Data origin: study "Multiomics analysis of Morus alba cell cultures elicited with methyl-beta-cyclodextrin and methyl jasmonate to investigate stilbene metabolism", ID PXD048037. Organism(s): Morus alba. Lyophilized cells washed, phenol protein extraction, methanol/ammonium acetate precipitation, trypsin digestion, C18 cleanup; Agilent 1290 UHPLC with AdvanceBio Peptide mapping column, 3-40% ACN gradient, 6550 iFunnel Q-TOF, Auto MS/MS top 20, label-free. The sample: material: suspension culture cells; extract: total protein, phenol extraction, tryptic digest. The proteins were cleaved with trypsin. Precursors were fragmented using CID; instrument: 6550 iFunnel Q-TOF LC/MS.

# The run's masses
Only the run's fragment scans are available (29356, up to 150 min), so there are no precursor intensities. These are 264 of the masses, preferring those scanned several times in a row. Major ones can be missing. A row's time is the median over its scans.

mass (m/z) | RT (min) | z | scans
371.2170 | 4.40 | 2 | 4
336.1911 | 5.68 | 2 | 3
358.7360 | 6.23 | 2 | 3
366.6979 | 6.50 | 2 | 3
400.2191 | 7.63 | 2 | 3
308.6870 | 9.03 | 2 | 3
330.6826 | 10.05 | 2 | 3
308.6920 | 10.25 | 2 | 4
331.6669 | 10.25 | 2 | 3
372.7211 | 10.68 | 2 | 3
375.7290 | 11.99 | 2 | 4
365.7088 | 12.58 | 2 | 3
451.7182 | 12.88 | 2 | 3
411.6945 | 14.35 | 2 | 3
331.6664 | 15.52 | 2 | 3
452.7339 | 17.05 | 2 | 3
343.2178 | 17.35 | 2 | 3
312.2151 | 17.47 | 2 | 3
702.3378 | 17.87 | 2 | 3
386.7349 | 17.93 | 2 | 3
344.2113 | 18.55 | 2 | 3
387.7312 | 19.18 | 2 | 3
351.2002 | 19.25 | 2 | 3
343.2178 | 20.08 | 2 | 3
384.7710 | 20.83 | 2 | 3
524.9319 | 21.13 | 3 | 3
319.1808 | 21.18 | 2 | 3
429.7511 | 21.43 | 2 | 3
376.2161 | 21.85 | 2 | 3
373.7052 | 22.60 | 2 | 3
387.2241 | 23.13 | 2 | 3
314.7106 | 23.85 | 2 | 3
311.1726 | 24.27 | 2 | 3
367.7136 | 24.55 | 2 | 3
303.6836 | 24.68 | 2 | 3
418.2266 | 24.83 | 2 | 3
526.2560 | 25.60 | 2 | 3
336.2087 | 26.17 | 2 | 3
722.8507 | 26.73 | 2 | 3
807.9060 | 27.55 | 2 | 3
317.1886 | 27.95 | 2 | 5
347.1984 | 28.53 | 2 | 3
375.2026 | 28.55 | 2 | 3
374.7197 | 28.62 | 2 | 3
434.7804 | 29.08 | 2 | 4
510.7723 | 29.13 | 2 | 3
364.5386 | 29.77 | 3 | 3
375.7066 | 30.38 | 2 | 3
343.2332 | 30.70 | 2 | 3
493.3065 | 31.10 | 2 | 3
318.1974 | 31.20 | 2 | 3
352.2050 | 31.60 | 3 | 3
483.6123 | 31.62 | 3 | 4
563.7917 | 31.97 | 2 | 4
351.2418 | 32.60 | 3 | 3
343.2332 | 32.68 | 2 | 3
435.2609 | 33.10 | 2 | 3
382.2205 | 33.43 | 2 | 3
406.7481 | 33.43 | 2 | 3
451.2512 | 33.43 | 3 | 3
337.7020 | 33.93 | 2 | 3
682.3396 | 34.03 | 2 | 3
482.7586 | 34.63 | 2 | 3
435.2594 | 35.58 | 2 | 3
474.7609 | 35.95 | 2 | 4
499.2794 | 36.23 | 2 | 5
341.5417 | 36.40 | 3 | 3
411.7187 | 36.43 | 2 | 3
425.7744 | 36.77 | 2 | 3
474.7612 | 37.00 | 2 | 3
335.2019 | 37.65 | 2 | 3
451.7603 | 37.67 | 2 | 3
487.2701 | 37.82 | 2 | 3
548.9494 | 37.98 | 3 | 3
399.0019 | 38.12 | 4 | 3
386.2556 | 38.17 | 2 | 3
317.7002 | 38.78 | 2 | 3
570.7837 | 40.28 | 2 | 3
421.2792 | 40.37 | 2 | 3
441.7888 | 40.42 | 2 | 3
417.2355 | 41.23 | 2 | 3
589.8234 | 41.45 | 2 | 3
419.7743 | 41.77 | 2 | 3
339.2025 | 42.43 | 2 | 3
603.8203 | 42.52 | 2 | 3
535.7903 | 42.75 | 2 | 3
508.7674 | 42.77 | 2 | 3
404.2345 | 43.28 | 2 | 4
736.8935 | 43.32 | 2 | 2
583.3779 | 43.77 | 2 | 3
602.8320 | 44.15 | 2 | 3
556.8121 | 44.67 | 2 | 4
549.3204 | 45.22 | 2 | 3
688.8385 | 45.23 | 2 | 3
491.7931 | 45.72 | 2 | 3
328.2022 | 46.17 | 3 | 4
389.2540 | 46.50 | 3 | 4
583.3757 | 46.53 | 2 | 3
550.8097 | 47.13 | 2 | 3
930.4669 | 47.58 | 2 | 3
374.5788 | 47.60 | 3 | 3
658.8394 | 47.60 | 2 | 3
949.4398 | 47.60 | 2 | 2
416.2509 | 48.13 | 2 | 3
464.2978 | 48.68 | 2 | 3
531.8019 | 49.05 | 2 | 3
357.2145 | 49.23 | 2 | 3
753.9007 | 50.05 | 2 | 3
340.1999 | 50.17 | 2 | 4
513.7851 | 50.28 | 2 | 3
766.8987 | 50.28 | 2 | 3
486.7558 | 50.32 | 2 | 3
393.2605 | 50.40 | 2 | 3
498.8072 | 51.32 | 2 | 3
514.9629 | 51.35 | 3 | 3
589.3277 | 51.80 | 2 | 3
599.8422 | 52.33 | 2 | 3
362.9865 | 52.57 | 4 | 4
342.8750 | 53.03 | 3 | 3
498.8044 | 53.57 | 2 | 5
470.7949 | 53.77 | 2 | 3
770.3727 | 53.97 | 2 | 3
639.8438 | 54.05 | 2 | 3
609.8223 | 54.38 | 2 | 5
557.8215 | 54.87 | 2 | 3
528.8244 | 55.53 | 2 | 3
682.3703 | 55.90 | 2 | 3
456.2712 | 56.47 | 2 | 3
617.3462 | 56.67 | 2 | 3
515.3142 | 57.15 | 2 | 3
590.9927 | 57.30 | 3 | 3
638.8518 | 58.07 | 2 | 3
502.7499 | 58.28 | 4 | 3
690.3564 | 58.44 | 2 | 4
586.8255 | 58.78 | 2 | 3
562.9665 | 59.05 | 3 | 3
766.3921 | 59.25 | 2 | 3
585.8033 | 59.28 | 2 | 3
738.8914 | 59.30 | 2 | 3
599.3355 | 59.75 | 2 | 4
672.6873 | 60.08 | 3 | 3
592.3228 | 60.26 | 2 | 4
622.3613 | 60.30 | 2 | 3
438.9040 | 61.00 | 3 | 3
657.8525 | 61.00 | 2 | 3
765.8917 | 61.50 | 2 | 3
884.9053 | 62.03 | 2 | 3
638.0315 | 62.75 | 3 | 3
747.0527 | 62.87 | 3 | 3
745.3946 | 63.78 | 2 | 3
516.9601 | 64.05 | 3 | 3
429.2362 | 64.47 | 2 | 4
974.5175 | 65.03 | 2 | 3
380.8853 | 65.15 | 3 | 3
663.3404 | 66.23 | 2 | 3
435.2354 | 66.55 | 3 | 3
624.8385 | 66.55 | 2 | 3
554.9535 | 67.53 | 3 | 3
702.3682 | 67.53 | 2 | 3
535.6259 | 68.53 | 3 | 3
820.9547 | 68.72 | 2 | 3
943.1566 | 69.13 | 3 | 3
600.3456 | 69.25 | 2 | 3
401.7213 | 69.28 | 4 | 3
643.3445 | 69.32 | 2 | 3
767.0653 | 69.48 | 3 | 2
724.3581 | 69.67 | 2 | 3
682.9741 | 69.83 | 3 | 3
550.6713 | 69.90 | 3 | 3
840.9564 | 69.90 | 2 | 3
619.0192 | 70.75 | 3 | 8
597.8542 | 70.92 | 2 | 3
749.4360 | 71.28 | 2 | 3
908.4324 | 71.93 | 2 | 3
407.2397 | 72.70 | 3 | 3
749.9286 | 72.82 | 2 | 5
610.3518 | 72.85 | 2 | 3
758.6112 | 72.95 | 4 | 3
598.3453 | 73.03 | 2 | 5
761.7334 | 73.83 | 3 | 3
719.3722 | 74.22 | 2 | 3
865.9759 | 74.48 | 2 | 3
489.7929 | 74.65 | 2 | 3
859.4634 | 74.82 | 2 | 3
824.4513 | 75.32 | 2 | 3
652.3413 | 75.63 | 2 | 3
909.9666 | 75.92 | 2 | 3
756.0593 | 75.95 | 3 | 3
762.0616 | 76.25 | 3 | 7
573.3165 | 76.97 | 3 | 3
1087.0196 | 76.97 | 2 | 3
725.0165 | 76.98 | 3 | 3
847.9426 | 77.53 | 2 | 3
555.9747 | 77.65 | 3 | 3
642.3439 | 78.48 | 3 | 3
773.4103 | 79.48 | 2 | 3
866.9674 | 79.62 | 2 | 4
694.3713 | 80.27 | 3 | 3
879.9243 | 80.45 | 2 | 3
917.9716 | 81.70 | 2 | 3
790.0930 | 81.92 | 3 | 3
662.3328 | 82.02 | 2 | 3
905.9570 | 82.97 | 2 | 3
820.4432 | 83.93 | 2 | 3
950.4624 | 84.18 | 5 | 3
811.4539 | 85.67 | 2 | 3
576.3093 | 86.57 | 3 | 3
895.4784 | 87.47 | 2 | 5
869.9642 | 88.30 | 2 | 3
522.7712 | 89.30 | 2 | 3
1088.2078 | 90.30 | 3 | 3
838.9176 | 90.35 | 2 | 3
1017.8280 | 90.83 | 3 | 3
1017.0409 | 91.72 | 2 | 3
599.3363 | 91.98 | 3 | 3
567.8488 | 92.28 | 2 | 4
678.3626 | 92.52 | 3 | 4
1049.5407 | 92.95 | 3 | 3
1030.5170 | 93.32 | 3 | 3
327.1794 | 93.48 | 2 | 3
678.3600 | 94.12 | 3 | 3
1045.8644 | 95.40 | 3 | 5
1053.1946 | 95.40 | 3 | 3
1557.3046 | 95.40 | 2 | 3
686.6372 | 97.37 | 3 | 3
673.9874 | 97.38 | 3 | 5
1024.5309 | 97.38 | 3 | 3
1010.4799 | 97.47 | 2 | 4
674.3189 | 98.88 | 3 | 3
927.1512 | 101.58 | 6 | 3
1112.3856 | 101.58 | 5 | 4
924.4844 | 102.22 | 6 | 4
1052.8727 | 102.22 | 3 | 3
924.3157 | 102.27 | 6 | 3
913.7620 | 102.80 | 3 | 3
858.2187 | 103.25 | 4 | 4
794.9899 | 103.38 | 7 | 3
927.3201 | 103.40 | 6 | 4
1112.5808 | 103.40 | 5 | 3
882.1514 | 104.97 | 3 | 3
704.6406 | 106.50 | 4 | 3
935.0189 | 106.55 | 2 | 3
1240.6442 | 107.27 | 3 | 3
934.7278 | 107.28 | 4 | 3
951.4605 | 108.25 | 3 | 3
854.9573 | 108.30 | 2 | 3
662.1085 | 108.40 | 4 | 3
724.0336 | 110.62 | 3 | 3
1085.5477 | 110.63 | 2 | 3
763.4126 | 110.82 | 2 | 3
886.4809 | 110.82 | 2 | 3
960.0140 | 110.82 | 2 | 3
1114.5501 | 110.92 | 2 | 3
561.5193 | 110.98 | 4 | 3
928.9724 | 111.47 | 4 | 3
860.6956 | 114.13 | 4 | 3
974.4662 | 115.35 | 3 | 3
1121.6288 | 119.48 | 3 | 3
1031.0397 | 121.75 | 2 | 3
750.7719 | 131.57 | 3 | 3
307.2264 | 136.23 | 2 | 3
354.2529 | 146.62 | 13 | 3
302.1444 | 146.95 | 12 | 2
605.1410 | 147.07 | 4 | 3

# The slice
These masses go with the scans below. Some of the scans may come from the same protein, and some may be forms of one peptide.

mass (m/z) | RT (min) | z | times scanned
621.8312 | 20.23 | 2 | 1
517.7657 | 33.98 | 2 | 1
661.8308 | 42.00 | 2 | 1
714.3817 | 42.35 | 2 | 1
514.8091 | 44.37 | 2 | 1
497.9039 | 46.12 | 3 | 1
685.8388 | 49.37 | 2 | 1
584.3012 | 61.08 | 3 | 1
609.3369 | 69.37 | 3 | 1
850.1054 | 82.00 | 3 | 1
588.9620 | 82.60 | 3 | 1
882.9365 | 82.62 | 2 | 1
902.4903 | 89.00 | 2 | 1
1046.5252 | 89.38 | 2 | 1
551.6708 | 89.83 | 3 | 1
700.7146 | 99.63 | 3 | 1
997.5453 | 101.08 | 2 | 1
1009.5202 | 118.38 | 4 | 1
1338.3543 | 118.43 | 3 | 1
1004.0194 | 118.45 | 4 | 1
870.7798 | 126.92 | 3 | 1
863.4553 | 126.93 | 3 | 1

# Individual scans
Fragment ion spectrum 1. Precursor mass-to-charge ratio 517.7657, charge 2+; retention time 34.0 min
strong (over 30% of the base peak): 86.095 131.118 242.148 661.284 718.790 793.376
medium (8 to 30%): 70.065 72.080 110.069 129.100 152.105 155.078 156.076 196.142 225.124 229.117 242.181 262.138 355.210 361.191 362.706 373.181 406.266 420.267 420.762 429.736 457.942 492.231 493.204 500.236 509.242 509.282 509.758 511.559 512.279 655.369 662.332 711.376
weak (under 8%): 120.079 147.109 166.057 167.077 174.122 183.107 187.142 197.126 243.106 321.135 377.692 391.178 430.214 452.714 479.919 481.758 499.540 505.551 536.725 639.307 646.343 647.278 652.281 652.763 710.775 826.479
Rank 1: LQMGLTEDK
How sure: 99%
Also possible: nothing close
Peak annotations:
m/z 262.138: y2
m/z 391.178: y3
m/z 492.231: y4
m/z 662.332: y6
m/z 793.376: y7
m/z 242.148: b2
m/z 373.181: b3
m/z 430.214: b4
m/z 129.100: y1-H2O
m/z 452.714: y8-NH3(2+)
m/z 225.124: b2-NH3
m/z 509.242: precursor-NH3(2+)
m/z 86.095: Imm-L/I

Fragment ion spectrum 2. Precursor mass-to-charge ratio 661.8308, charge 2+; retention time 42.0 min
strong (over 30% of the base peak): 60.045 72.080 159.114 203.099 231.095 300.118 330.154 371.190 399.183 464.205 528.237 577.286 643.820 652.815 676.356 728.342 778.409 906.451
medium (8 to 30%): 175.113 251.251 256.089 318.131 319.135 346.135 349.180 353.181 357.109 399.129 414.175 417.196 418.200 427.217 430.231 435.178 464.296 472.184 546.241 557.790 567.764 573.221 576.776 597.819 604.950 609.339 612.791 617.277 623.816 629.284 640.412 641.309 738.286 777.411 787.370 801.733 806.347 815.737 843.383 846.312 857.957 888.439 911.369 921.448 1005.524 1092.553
Rank 1: ETSVETVLDSSR
How sure: 90%
Also possible: nothing close
Peak annotations:
m/z 349.180: y3
m/z 464.205: y4
m/z 577.286: y5
m/z 676.356: y6
m/z 777.411: y7
m/z 906.451: y8
m/z 1005.524: y9
m/z 1092.553: y10
m/z 231.095: b2
m/z 318.131: b3
m/z 417.196: b4
m/z 546.241: b5
m/z 888.439: y8-H2O
m/z 300.118: b3-H2O
m/z 399.183: b4-H2O
m/z 528.237: b5-H2O
m/z 629.284: b6-H2O
m/z 728.342: b7-H2O
m/z 203.099: a2
m/z 652.815: precursor-H2O(2+)
m/z 60.045: Imm-S
m/z 72.080: Imm-V

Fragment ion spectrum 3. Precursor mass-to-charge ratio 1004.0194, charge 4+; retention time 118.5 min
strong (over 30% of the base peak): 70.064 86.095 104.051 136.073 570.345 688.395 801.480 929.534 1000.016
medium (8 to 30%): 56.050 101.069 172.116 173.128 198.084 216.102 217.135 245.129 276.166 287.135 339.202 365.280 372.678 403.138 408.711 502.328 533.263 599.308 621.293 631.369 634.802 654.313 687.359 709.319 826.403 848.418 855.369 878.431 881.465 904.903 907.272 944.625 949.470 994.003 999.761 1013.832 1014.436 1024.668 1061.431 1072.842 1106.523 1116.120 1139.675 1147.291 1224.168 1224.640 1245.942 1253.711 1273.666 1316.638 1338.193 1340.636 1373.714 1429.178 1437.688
Rank 1: MIGSGLQGVDFYAINTDAQALVHSAAENPLQIGELLTR
How sure: 90%
Also possible: nothing close
Peak annotations:
m/z 276.166: y2
m/z 502.328: y4
m/z 631.369: y5
m/z 688.395: y6
m/z 801.480: y7
m/z 929.534: y8
m/z 1139.675: y10
m/z 570.345: y10(2+)
m/z 1253.711: y11
m/z 1116.120: y21(2+)
m/z 1224.168: y23(2+)
m/z 245.129: b2
m/z 687.359: b7
m/z 1437.688: b28(2+)
m/z 826.403: b9-NH3
m/z 1429.178: b28-NH3(2+)
m/z 217.135: a2
m/z 999.761: precursor-NH3(4+)
m/z 339.202: internal PLQ
m/z 70.064: Imm-P
m/z 86.095: Imm-L/I
m/z 101.069: Imm-Q
m/z 104.051: Imm-M
m/z 1000.016: precursor-NH3(4+) iso1

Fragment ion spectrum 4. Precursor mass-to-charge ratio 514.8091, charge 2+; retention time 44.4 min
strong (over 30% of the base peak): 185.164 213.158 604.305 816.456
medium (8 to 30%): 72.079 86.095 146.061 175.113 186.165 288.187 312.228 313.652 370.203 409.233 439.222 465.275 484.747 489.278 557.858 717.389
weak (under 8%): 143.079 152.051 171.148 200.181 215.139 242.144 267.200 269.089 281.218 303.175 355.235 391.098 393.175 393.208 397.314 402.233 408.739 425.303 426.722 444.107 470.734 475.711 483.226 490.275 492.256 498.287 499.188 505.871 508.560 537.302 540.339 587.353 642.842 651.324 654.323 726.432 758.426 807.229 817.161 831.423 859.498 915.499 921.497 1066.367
Rank 1: VLVLDSVQR
How sure: 99%
Also possible: nothing close
Peak annotations:
m/z 303.175: y2
m/z 489.278: y4
m/z 604.305: y5
m/z 717.389: y6
m/z 816.456: y7
m/z 465.275: y8(2+)
m/z 213.158: b2
m/z 312.228: b3
m/z 540.339: b5
m/z 185.164: a2
m/z 72.079: Imm-V
m/z 86.095: Imm-L/I

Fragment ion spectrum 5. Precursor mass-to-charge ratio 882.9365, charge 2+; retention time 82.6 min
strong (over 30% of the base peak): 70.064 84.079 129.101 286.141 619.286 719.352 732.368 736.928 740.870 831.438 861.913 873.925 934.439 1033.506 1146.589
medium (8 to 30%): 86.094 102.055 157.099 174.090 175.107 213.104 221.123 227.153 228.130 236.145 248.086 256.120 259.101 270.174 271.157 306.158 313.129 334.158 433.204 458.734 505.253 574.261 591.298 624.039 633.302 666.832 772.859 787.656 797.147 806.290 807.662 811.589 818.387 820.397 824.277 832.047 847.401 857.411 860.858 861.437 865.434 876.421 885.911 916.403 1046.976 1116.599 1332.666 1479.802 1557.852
Rank 1: GVEFWIVNTDVQAMR
How sure: 99%
Also possible: nothing close
Peak annotations:
m/z 306.158: y2
m/z 505.253: y4
m/z 719.352: y6
m/z 820.397: y7
m/z 934.439: y8
m/z 1033.506: y9
m/z 1146.589: y10
m/z 1332.666: y11
m/z 666.832: y11(2+)
m/z 157.099: b2
m/z 286.141: b3
m/z 433.204: b4
m/z 619.286: b5
m/z 732.368: b6
m/z 831.438: b7
m/z 129.101: a2
m/z 873.925: precursor-H2O(2+)
m/z 102.055: Imm-E

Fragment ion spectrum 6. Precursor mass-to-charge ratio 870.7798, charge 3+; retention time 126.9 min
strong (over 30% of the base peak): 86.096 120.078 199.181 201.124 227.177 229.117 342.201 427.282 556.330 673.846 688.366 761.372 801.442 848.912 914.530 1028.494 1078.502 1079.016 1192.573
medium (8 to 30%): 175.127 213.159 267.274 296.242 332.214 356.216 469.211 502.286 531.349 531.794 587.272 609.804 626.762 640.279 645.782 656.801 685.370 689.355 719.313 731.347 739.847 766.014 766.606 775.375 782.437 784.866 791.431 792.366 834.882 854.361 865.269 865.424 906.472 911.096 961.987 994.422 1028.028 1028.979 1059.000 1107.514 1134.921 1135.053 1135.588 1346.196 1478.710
Rank 1: LLDITDEQTALQDAFLLADDVLR plus a sodium ion in place of a proton (+21.982 Da), site not determined
How sure: 40%
Also possible: nothing close
Peak annotations:
m/z 688.366: y6
m/z 801.442: y7
m/z 914.530: y8
m/z 1135.053: y20(2+)
m/z 1192.573: y21(2+)
m/z 227.177: b2
m/z 342.201: b3
m/z 556.330: b5
m/z 1478.710: b13
m/z 199.181: a2
m/z 86.096: Imm-L/I
m/z 120.078: Imm-F

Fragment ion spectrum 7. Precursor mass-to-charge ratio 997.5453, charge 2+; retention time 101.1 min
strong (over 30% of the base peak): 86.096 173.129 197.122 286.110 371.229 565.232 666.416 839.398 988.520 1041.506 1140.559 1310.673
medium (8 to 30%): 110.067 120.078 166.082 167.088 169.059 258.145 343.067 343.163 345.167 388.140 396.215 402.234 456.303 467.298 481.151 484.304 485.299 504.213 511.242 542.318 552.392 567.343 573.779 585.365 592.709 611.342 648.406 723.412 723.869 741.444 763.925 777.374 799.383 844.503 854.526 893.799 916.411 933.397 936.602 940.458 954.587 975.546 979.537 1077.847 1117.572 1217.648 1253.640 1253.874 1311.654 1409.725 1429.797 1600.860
Rank 1: SIGILTVGIVTTPFSFEGR
How sure: 90%
Also possible: nothing close
Peak annotations:
m/z 839.398: y7
m/z 940.458: y8
m/z 1041.506: y9
m/z 1140.559: y10
m/z 1253.640: y11
m/z 1310.673: y12
m/z 1409.725: y13
m/z 258.145: b3
m/z 371.229: b4
m/z 484.304: b5
m/z 585.365: b6
m/z 741.444: b8
m/z 854.526: b9
m/z 343.163: y3-H2O
m/z 567.343: b6-H2O
m/z 666.416: b7-H2O
m/z 173.129: a2
m/z 988.520: precursor-H2O(2+)
m/z 86.096: Imm-L/I
m/z 120.078: Imm-F

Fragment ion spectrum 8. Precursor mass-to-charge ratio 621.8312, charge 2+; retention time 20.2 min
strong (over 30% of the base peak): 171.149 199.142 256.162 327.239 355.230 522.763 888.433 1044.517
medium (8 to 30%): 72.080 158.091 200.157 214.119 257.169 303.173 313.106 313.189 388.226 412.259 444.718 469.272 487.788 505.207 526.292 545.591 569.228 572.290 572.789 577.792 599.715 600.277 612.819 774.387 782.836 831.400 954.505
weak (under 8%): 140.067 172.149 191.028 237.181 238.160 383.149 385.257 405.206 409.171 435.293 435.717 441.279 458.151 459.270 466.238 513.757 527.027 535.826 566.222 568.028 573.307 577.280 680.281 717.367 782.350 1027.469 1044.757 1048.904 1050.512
Rank 1: VVGVGGGGSNAVNR
How sure: 99%
Also possible: nothing close
Peak annotations:
m/z 388.226: y3
m/z 459.270: y4
m/z 573.307: y5
m/z 717.367: y7
m/z 774.387: y8
m/z 831.400: y9
m/z 888.433: y10
m/z 444.718: y10(2+)
m/z 1044.517: y12
m/z 522.763: y12(2+)
m/z 572.290: y13(2+)
m/z 199.142: b2
m/z 256.162: b3
m/z 355.230: b4
m/z 412.259: b5
m/z 469.272: b6
m/z 526.292: b7
m/z 954.505: b12
m/z 158.091: y1-NH3
m/z 435.717: y10-H2O(2+)
m/z 513.757: y12-H2O(2+)
m/z 1050.512: b13-H2O
m/z 171.149: a2
m/z 327.239: a4
m/z 441.279: a6
m/z 612.819: precursor-H2O(2+)
m/z 214.119: internal VN
m/z 313.189: internal VGVG
m/z 72.080: Imm-V
m/z 572.789: y13(2+) iso1

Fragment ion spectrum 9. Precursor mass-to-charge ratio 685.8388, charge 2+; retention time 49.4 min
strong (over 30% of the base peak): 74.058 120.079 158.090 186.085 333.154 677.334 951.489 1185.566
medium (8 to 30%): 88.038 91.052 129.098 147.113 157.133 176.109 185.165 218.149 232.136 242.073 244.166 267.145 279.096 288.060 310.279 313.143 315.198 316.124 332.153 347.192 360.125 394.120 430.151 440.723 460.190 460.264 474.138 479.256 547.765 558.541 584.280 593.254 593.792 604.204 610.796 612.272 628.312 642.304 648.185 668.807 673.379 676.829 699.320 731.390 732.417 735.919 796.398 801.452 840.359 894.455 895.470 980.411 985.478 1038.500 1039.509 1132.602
Rank 1: NAFSGYGDVIEAK
How sure: 90%
Also possible: nothing close
Peak annotations:
m/z 147.113: y1
m/z 218.149: y2
m/z 347.192: y3
m/z 731.390: y7
m/z 894.455: y8
m/z 951.489: y9
m/z 1038.500: y10
m/z 1185.566: y11
m/z 186.085: b2
m/z 333.154: b3
m/z 584.280: y11-H2O(2+)
m/z 316.124: b3-NH3
m/z 158.090: a2
m/z 676.829: precursor-H2O(2+)
m/z 88.038: Imm-D
m/z 120.079: Imm-F
m/z 677.334: precursor-H2O(2+) iso1
m/z 1039.509: y10 iso1

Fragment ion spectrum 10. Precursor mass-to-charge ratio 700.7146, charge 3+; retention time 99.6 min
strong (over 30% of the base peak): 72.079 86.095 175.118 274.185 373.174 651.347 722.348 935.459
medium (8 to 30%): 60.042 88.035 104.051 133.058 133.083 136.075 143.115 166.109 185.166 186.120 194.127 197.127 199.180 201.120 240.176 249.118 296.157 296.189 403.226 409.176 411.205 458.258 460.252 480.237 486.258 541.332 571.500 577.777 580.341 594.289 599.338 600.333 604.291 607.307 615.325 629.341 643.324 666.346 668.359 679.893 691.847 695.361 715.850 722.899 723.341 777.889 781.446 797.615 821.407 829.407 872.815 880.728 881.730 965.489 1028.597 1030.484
Rank 1: GISDIITVPGLVNVDFADVR
How sure: 99%
Also possible: nothing close
Peak annotations:
m/z 175.118: y1
m/z 274.185: y2
m/z 460.252: y4
m/z 722.348: y6
m/z 821.407: y7
m/z 411.205: y7(2+)
m/z 935.459: y8
m/z 651.347: y12(2+)
m/z 373.174: b4
m/z 486.258: b5
m/z 599.338: b6
m/z 781.446: b8-H2O
m/z 143.115: a2
m/z 458.258: a5
m/z 197.127: internal VP
m/z 580.341: internal PGLVNV
m/z 72.079: Imm-V
m/z 86.095: Imm-L/I

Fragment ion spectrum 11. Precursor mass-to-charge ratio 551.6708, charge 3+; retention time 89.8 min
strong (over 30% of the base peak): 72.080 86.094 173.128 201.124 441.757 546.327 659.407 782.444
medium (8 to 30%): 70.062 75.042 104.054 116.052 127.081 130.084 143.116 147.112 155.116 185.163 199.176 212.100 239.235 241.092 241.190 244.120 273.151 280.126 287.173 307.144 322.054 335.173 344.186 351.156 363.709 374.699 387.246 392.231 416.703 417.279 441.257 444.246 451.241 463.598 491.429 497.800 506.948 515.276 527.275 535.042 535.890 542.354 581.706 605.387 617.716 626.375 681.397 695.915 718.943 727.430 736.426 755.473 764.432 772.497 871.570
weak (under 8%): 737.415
Rank 1: TVSGVAGPLVILEK[Carbamyl]VK
How sure: 75%
Also possible: TVSGVAGPLVILEKVK[Carbamyl] [15%]
Peak annotations under the best match:
m/z 147.112: y1
m/z 417.279: y3
m/z 546.327: y4
m/z 659.407: y5
m/z 772.497: y6
m/z 871.570: y7
m/z 605.387: y11(2+)
m/z 201.124: b2
m/z 444.246: b5
m/z 515.276: b6
m/z 782.444: b9
m/z 130.084: y1-NH3
m/z 755.473: y6-NH3
m/z 764.432: b9-H2O
m/z 173.128: a2
m/z 70.062: Imm-P
m/z 72.080: Imm-V
m/z 86.094: Imm-L/I

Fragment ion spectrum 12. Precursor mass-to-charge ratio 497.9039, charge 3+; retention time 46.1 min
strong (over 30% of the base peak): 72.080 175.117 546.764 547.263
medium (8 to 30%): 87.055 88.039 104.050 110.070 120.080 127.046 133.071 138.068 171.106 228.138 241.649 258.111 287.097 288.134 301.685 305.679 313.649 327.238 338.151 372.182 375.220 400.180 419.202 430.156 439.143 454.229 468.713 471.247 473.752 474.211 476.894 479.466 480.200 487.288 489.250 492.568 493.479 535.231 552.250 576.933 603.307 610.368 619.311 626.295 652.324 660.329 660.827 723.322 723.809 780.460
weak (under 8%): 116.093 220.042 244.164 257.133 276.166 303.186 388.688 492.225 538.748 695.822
Rank 1: GDNIVGYFHANER
How sure: 99%
Also possible: nothing close
Peak annotations:
m/z 175.117: y1
m/z 489.250: y4
m/z 626.295: y5
m/z 313.649: y5(2+)
m/z 468.713: y7(2+)
m/z 546.764: y9(2+)
m/z 603.307: y10(2+)
m/z 660.329: y11(2+)
m/z 287.097: b3
m/z 400.180: b4
m/z 492.225: precursor-NH3(3+)
m/z 72.080: Imm-V
m/z 87.055: Imm-N
m/z 88.039: Imm-D
m/z 110.070: Imm-H
m/z 120.080: Imm-F
m/z 547.263: y9(2+) iso1
m/z 660.827: y11(2+) iso1

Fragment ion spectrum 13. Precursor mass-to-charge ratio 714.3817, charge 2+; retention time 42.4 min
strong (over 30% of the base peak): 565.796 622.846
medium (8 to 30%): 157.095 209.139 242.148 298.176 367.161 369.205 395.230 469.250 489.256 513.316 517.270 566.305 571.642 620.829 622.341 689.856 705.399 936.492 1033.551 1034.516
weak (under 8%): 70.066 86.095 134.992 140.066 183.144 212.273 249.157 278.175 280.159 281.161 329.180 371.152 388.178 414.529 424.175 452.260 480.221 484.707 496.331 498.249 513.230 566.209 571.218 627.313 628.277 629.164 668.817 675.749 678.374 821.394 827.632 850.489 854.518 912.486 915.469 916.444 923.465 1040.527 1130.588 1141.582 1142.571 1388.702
Rank 1: SPLPPPPNDPAAVR
How sure: 90%
Also possible: nothing close
Peak annotations:
m/z 513.316: y5
m/z 936.492: y9
m/z 1033.551: y10
m/z 517.270: y10(2+)
m/z 1130.588: y11
m/z 565.796: y11(2+)
m/z 622.341: y12(2+)
m/z 298.176: b3
m/z 395.230: b4
m/z 915.469: b9
m/z 157.095: a2
m/z 242.148: internal AAV
m/z 70.066: Imm-P
m/z 86.095: Imm-L/I

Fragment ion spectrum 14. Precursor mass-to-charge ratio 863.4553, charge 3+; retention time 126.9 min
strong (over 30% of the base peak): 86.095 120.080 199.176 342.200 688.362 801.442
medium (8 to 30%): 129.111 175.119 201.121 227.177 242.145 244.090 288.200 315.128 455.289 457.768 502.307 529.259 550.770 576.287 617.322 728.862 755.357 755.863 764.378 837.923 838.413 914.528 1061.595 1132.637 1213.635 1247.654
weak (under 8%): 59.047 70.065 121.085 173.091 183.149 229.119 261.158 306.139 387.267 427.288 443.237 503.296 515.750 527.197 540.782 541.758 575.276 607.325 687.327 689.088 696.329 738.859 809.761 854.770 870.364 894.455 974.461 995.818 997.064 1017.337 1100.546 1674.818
Rank 1: LLDITDEQTALQDAFLLADDVLR
How sure: 99%
Also possible: nothing close
Peak annotations:
m/z 175.119: y1
m/z 288.200: y2
m/z 387.267: y3
m/z 502.307: y4
m/z 617.322: y5
m/z 688.362: y6
m/z 801.442: y7
m/z 914.528: y8
m/z 457.768: y8(2+)
m/z 1061.595: y9
m/z 1132.637: y10
m/z 1247.654: y11
m/z 227.177: b2
m/z 342.200: b3
m/z 455.289: b4
m/z 1100.546: b10
m/z 1213.635: b11
m/z 1674.818: b15
m/z 427.288: a4
m/z 173.091: internal TA
m/z 229.119: internal LD
m/z 261.158: internal FL
m/z 315.128: internal QDA
m/z 86.095: Imm-L/I
m/z 120.080: Imm-F

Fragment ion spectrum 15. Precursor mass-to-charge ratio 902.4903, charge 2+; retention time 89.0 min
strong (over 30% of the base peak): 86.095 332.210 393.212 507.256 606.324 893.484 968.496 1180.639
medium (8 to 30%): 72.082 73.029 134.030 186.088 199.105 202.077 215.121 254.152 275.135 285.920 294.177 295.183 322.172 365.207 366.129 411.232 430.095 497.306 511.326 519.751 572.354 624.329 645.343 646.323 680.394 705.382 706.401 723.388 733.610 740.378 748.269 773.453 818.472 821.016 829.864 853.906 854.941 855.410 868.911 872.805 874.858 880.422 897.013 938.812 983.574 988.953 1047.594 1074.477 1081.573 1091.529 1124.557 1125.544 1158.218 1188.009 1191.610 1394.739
Rank 1: EPLANVVLLDYISTEK
How sure: 90%
Also possible: nothing close
Peak annotations:
m/z 740.378: y6
m/z 855.410: y7
m/z 968.496: y8
m/z 1081.573: y9
m/z 1180.639: y10
m/z 411.232: b4
m/z 624.329: b6
m/z 322.172: b3-H2O
m/z 393.212: b4-H2O
m/z 507.256: b5-H2O
m/z 606.324: b6-H2O
m/z 705.382: b7-H2O
m/z 818.472: b8-H2O
m/z 199.105: a2
m/z 893.484: precursor-H2O(2+)
m/z 186.088: internal AN
m/z 72.082: Imm-V
m/z 86.095: Imm-L/I

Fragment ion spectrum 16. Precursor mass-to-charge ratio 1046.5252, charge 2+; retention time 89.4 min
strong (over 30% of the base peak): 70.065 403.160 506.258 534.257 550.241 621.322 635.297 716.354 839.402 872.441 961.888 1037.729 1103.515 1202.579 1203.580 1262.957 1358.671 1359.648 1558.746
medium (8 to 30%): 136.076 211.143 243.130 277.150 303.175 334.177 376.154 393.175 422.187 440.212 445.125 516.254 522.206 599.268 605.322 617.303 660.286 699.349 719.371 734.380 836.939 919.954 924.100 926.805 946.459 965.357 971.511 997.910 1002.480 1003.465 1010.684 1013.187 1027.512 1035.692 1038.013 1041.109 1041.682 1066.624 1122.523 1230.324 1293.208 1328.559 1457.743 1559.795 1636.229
Rank 1: EAGYLTVGVVTYPFSFEGR
How sure: 90%
Also possible: nothing close
Peak annotations:
m/z 839.402: y7
m/z 1002.480: y8
m/z 1103.515: y9
m/z 1202.579: y10
m/z 1358.671: y12
m/z 1457.743: y13
m/z 534.257: b5
m/z 635.297: b6
m/z 734.380: b7
m/z 403.160: b4-H2O
m/z 516.254: b5-H2O
m/z 617.303: b6-H2O
m/z 716.354: b7-H2O
m/z 872.441: b9-H2O
m/z 971.511: b10-H2O
m/z 506.258: a5
m/z 1038.013: precursor-NH3(2+)
m/z 334.177: internal GYL
m/z 70.065: Imm-P
m/z 136.076: Imm-Y
m/z 1203.580: y10 iso1

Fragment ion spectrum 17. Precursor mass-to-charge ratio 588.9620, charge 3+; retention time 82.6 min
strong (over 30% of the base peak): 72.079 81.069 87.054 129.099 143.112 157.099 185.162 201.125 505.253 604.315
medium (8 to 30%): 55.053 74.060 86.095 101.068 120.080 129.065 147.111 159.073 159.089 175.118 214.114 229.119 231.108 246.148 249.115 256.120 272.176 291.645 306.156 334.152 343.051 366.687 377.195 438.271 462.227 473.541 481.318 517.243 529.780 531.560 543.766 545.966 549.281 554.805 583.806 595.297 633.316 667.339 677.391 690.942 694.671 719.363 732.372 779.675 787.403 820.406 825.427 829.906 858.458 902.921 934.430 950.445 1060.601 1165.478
The same neutral mass as scan 5, in a different charge state and at about the same time. Recurring here: that scan's b2, b6, y2, y4, y6, y7 and y8.
Rank 1: GVEFWIVNTDVQAMR
How sure: 99%
Also possible: nothing close
Peak annotations:
m/z 175.118: y1
m/z 306.156: y2
m/z 377.195: y3
m/z 505.253: y4
m/z 604.315: y5
m/z 719.363: y6
m/z 820.406: y7
m/z 934.430: y8
m/z 157.099: b2
m/z 732.372: b6
m/z 72.079: Imm-V
m/z 74.060: Imm-T
m/z 86.095: Imm-L/I
m/z 87.054: Imm-N
m/z 120.080: Imm-F
m/z 159.089: Imm-W

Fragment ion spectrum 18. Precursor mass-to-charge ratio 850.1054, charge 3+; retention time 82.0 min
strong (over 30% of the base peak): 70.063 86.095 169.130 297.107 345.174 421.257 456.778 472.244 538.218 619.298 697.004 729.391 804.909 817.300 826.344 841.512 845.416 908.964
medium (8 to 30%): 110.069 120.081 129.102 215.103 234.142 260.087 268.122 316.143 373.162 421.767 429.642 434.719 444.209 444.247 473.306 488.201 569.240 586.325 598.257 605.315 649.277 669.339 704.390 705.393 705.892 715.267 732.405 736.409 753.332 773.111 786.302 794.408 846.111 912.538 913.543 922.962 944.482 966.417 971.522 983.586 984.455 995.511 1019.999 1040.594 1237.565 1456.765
Rank 1: GSDLVFITAGMGGGTGSGAAPVVAQISK
How sure: 90%
Also possible: nothing close
Peak annotations:
m/z 234.142: y2
m/z 841.512: y8
m/z 421.257: y8(2+)
m/z 912.538: y9
m/z 456.778: y9(2+)
m/z 983.586: y10
m/z 1040.594: y11
m/z 1456.765: y17
m/z 794.408: y18(2+)
m/z 908.964: y21(2+)
m/z 260.087: b3
m/z 472.244: b5
m/z 619.298: b6
m/z 732.405: b7
m/z 129.102: y1-H2O
m/z 704.390: a7
m/z 70.063: Imm-P
m/z 86.095: Imm-L/I
m/z 120.081: Imm-F
m/z 913.543: y9 iso1

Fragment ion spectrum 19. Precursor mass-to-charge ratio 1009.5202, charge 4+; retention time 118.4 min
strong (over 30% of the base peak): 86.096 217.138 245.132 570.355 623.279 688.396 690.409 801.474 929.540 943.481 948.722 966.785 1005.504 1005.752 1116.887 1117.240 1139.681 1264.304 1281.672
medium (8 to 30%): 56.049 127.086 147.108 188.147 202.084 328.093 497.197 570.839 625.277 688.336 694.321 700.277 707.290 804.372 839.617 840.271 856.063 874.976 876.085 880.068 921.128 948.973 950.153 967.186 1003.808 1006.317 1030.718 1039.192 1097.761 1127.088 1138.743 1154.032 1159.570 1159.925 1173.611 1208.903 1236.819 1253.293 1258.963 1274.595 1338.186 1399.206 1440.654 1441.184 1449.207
Rank 1: MIGSGLQGVDFYAINTDAQALVHSAAENPLQIGELLTR plus a sodium ion in place of a proton (+21.982 Da), site not determined
How sure: 40%
Also possible: nothing close
Peak annotations:
m/z 688.396: y6
m/z 801.474: y7
m/z 929.540: y8
m/z 1139.681: y10
m/z 874.976: y16(2+)
m/z 1173.611: y22(2+)
m/z 1116.887: y31(3+)
m/z 1159.570: y32(3+)
m/z 1264.304: y36(3+)
m/z 245.132: b2
m/z 217.138: a2
m/z 202.084: internal GSG
m/z 86.096: Imm-L/I

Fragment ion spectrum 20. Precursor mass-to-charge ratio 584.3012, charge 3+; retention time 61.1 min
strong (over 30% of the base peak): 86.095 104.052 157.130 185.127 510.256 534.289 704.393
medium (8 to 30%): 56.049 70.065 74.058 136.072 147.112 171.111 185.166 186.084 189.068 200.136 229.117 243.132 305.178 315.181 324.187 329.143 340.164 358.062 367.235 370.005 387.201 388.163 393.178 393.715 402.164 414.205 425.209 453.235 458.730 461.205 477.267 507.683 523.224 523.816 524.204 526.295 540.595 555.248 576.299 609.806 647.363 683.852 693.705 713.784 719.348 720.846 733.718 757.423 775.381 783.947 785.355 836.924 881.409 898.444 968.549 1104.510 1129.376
Rank 1: AIMANAGSSLMGIGTATGK
How sure: 90%
Also possible: nothing close
Peak annotations:
m/z 147.112: y1
m/z 305.178: y3
m/z 477.267: y5
m/z 534.289: y6
m/z 647.363: y7
m/z 324.187: y7(2+)
m/z 704.393: y8
m/z 185.127: b2
m/z 387.201: b4
m/z 1104.510: b12
m/z 315.181: y7-H2O(2+)
m/z 775.381: y17-NH3(2+)
m/z 555.248: b6-NH3
m/z 785.355: b9-H2O
m/z 898.444: b10-H2O
m/z 157.130: a2
m/z 171.111: internal GI
m/z 186.084: internal AN
m/z 189.068: internal MG
m/z 388.163: internal MANA
m/z 86.095: Imm-L/I
m/z 104.052: Imm-M

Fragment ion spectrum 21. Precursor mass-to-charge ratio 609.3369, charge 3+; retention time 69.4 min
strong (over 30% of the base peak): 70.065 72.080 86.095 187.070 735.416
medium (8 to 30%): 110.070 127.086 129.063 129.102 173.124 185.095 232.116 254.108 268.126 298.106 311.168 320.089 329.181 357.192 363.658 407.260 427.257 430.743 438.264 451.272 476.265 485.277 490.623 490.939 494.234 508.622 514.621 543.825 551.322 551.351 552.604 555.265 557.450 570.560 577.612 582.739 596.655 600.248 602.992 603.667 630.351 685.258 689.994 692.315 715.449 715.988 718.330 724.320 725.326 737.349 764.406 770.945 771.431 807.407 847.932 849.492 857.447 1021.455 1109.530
Rank 1: EGVAPINLIVEHELHR
How sure: 90%
Also possible: nothing close
Peak annotations:
m/z 630.351: y10(2+)
m/z 735.416: y12(2+)
m/z 770.945: y13(2+)
m/z 187.070: b2
m/z 268.126: b3-H2O
m/z 603.667: precursor-NH3(3+)
m/z 70.065: Imm-P
m/z 72.080: Imm-V
m/z 86.095: Imm-L/I
m/z 110.070: Imm-H

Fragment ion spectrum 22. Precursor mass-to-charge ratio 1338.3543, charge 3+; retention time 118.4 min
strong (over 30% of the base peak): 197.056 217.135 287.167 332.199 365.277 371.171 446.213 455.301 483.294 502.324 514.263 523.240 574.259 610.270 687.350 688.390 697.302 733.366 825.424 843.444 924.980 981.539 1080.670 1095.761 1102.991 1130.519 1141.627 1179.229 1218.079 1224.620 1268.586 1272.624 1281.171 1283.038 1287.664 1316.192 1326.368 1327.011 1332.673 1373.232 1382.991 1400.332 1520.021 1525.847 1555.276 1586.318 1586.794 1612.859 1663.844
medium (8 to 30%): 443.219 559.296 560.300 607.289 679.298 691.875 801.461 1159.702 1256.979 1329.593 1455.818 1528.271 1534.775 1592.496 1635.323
Rank 1: MIGSGLQGVDFYAINTDAQALVHSAAENPLQIGELLTR
How sure: 90%
Also possible: nothing close
Peak annotations:
m/z 688.390: y6
m/z 691.875: y12(2+)
m/z 1281.171: y24(2+)
m/z 1373.232: y26(2+)
m/z 1528.271: y28(2+)
m/z 1635.323: y30(2+)
m/z 1663.844: y31(2+)
m/z 1256.979: y36(3+)
m/z 446.213: b5
m/z 559.296: b6
m/z 687.350: b7
m/z 843.444: b9
m/z 1268.586: b12
m/z 371.171: b4-H2O
m/z 825.424: b9-H2O
m/z 217.135: a2
m/z 1332.673: precursor-NH3(3+)

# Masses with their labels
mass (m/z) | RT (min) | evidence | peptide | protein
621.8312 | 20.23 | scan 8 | VVGVGGGGSNAVNR | Cell division protein FtsZ-1-like protein (W9RBJ2)
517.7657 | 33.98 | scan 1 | LQMGLTEDK | Branched-chain-amino-acid aminotransferase (W9RKD9)
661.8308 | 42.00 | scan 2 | ETSVETVLDSSR | NECAP PHear domain-containing protein (W9RFB8)
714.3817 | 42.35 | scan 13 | SPLPPPPNDPAAVR | NECAP PHear domain-containing protein (W9RFB8)
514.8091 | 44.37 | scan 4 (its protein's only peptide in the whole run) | VLVLDSVQR | Proteasome assembly chaperone 1 (W9RAT3) (rests on one peptide)
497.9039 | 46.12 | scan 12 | GDNIVGYFHANER | MPN domain-containing protein (W9S237)
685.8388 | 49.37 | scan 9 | NAFSGYGDVIEAK | Glycine-rich RNA-binding protein 2 (W9SKJ8)
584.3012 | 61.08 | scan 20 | AIMANAGSSLMGIGTATGK | Cell division protein FtsZ-2-2-like protein (W9RNX7)
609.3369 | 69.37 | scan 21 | EGVAPINLIVEHELHR | Branched-chain-amino-acid aminotransferase (W9RKD9)
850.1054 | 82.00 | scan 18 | GSDLVFITAGMGGGTGSGAAPVVAQISK | Cell division protein FtsZ-1-like protein (W9RBJ2)
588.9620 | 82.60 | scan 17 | GVEFWIVNTDVQAMR | Cell division protein FtsZ-2-2-like protein (W9RNX7)
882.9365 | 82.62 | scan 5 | GVEFWIVNTDVQAMR | Cell division protein FtsZ-2-2-like protein (W9RNX7)
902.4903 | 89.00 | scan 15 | EPLANVVLLDYISTEK | MPN domain-containing protein (W9S237)
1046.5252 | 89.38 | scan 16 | EAGYLTVGVVTYPFSFEGR | Cell division protein FtsZ-1-like protein (W9RBJ2)
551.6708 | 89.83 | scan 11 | TVSGVAGPLVILEK[Carbamyl]VK (site uncertain) | V-type proton ATPase subunit (W9QL95)
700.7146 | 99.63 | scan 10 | GISDIITVPGLVNVDFADVR | Cell division protein FtsZ-2-2-like protein (W9RNX7)
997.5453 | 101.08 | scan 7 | SIGILTVGIVTTPFSFEGR | Cell division protein FtsZ-2-2-like protein (W9RNX7)
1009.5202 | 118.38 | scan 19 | MIGSGLQGVDFYAINTDAQALVHSAAENPLQIGELLTR with a sodium ion in place of a proton (+21.982 Da) (unlocalised) (only a guess) | Cell division protein FtsZ-1-like protein (W9RBJ2), if the peptide is right
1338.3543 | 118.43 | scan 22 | MIGSGLQGVDFYAINTDAQALVHSAAENPLQIGELLTR | Cell division protein FtsZ-1-like protein (W9RBJ2)
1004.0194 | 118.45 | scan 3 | MIGSGLQGVDFYAINTDAQALVHSAAENPLQIGELLTR | Cell division protein FtsZ-1-like protein (W9RBJ2)
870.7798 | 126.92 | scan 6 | LLDITDEQTALQDAFLLADDVLR and a sodium ion in place of a proton (+21.982 Da), position not fixed by the fragments (only a guess) | Cell division protein FtsZ-1-like protein (W9RBJ2), if the peptide is right
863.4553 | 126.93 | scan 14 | LLDITDEQTALQDAFLLADDVLR | Cell division protein FtsZ-1-like protein (W9RBJ2)

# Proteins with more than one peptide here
- Scans 1 and 21: 2 peptides of Branched-chain-amino-acid aminotransferase (L484_007773, W9RKD9, Morus notabilis). These scans cover residues 236-251 and 399-407 of its 415 residues.
- Scans 2 and 13: 2 peptides of NECAP PHear domain-containing protein (L484_005644, W9RFB8, Morus notabilis). These scans cover residues 82-93 and 210-223 of its 277 residues.
- Scans 3, 8, 14, 16, 18 and 22: 5 peptides of Cell division protein FtsZ-1-like protein (L484_014029, W9RBJ2, Morus notabilis). These scans cover residues 69-120, 148-194 and 227-249 of its 423 residues. Scans 6 and 19 may belong here too.
- Scans 5, 7, 10, 17 and 20: 4 peptides of Cell division protein FtsZ-2-2-like protein (L484_015396, W9RNX7, Morus notabilis). These scans cover residues 149-163, 237-255 and 310-348 of its 480 residues.
- Scans 12 and 15: 2 peptides of MPN domain-containing protein (L484_014870, W9S237, Morus notabilis). These scans cover residues 79-91 and 164-179 of its 195 residues.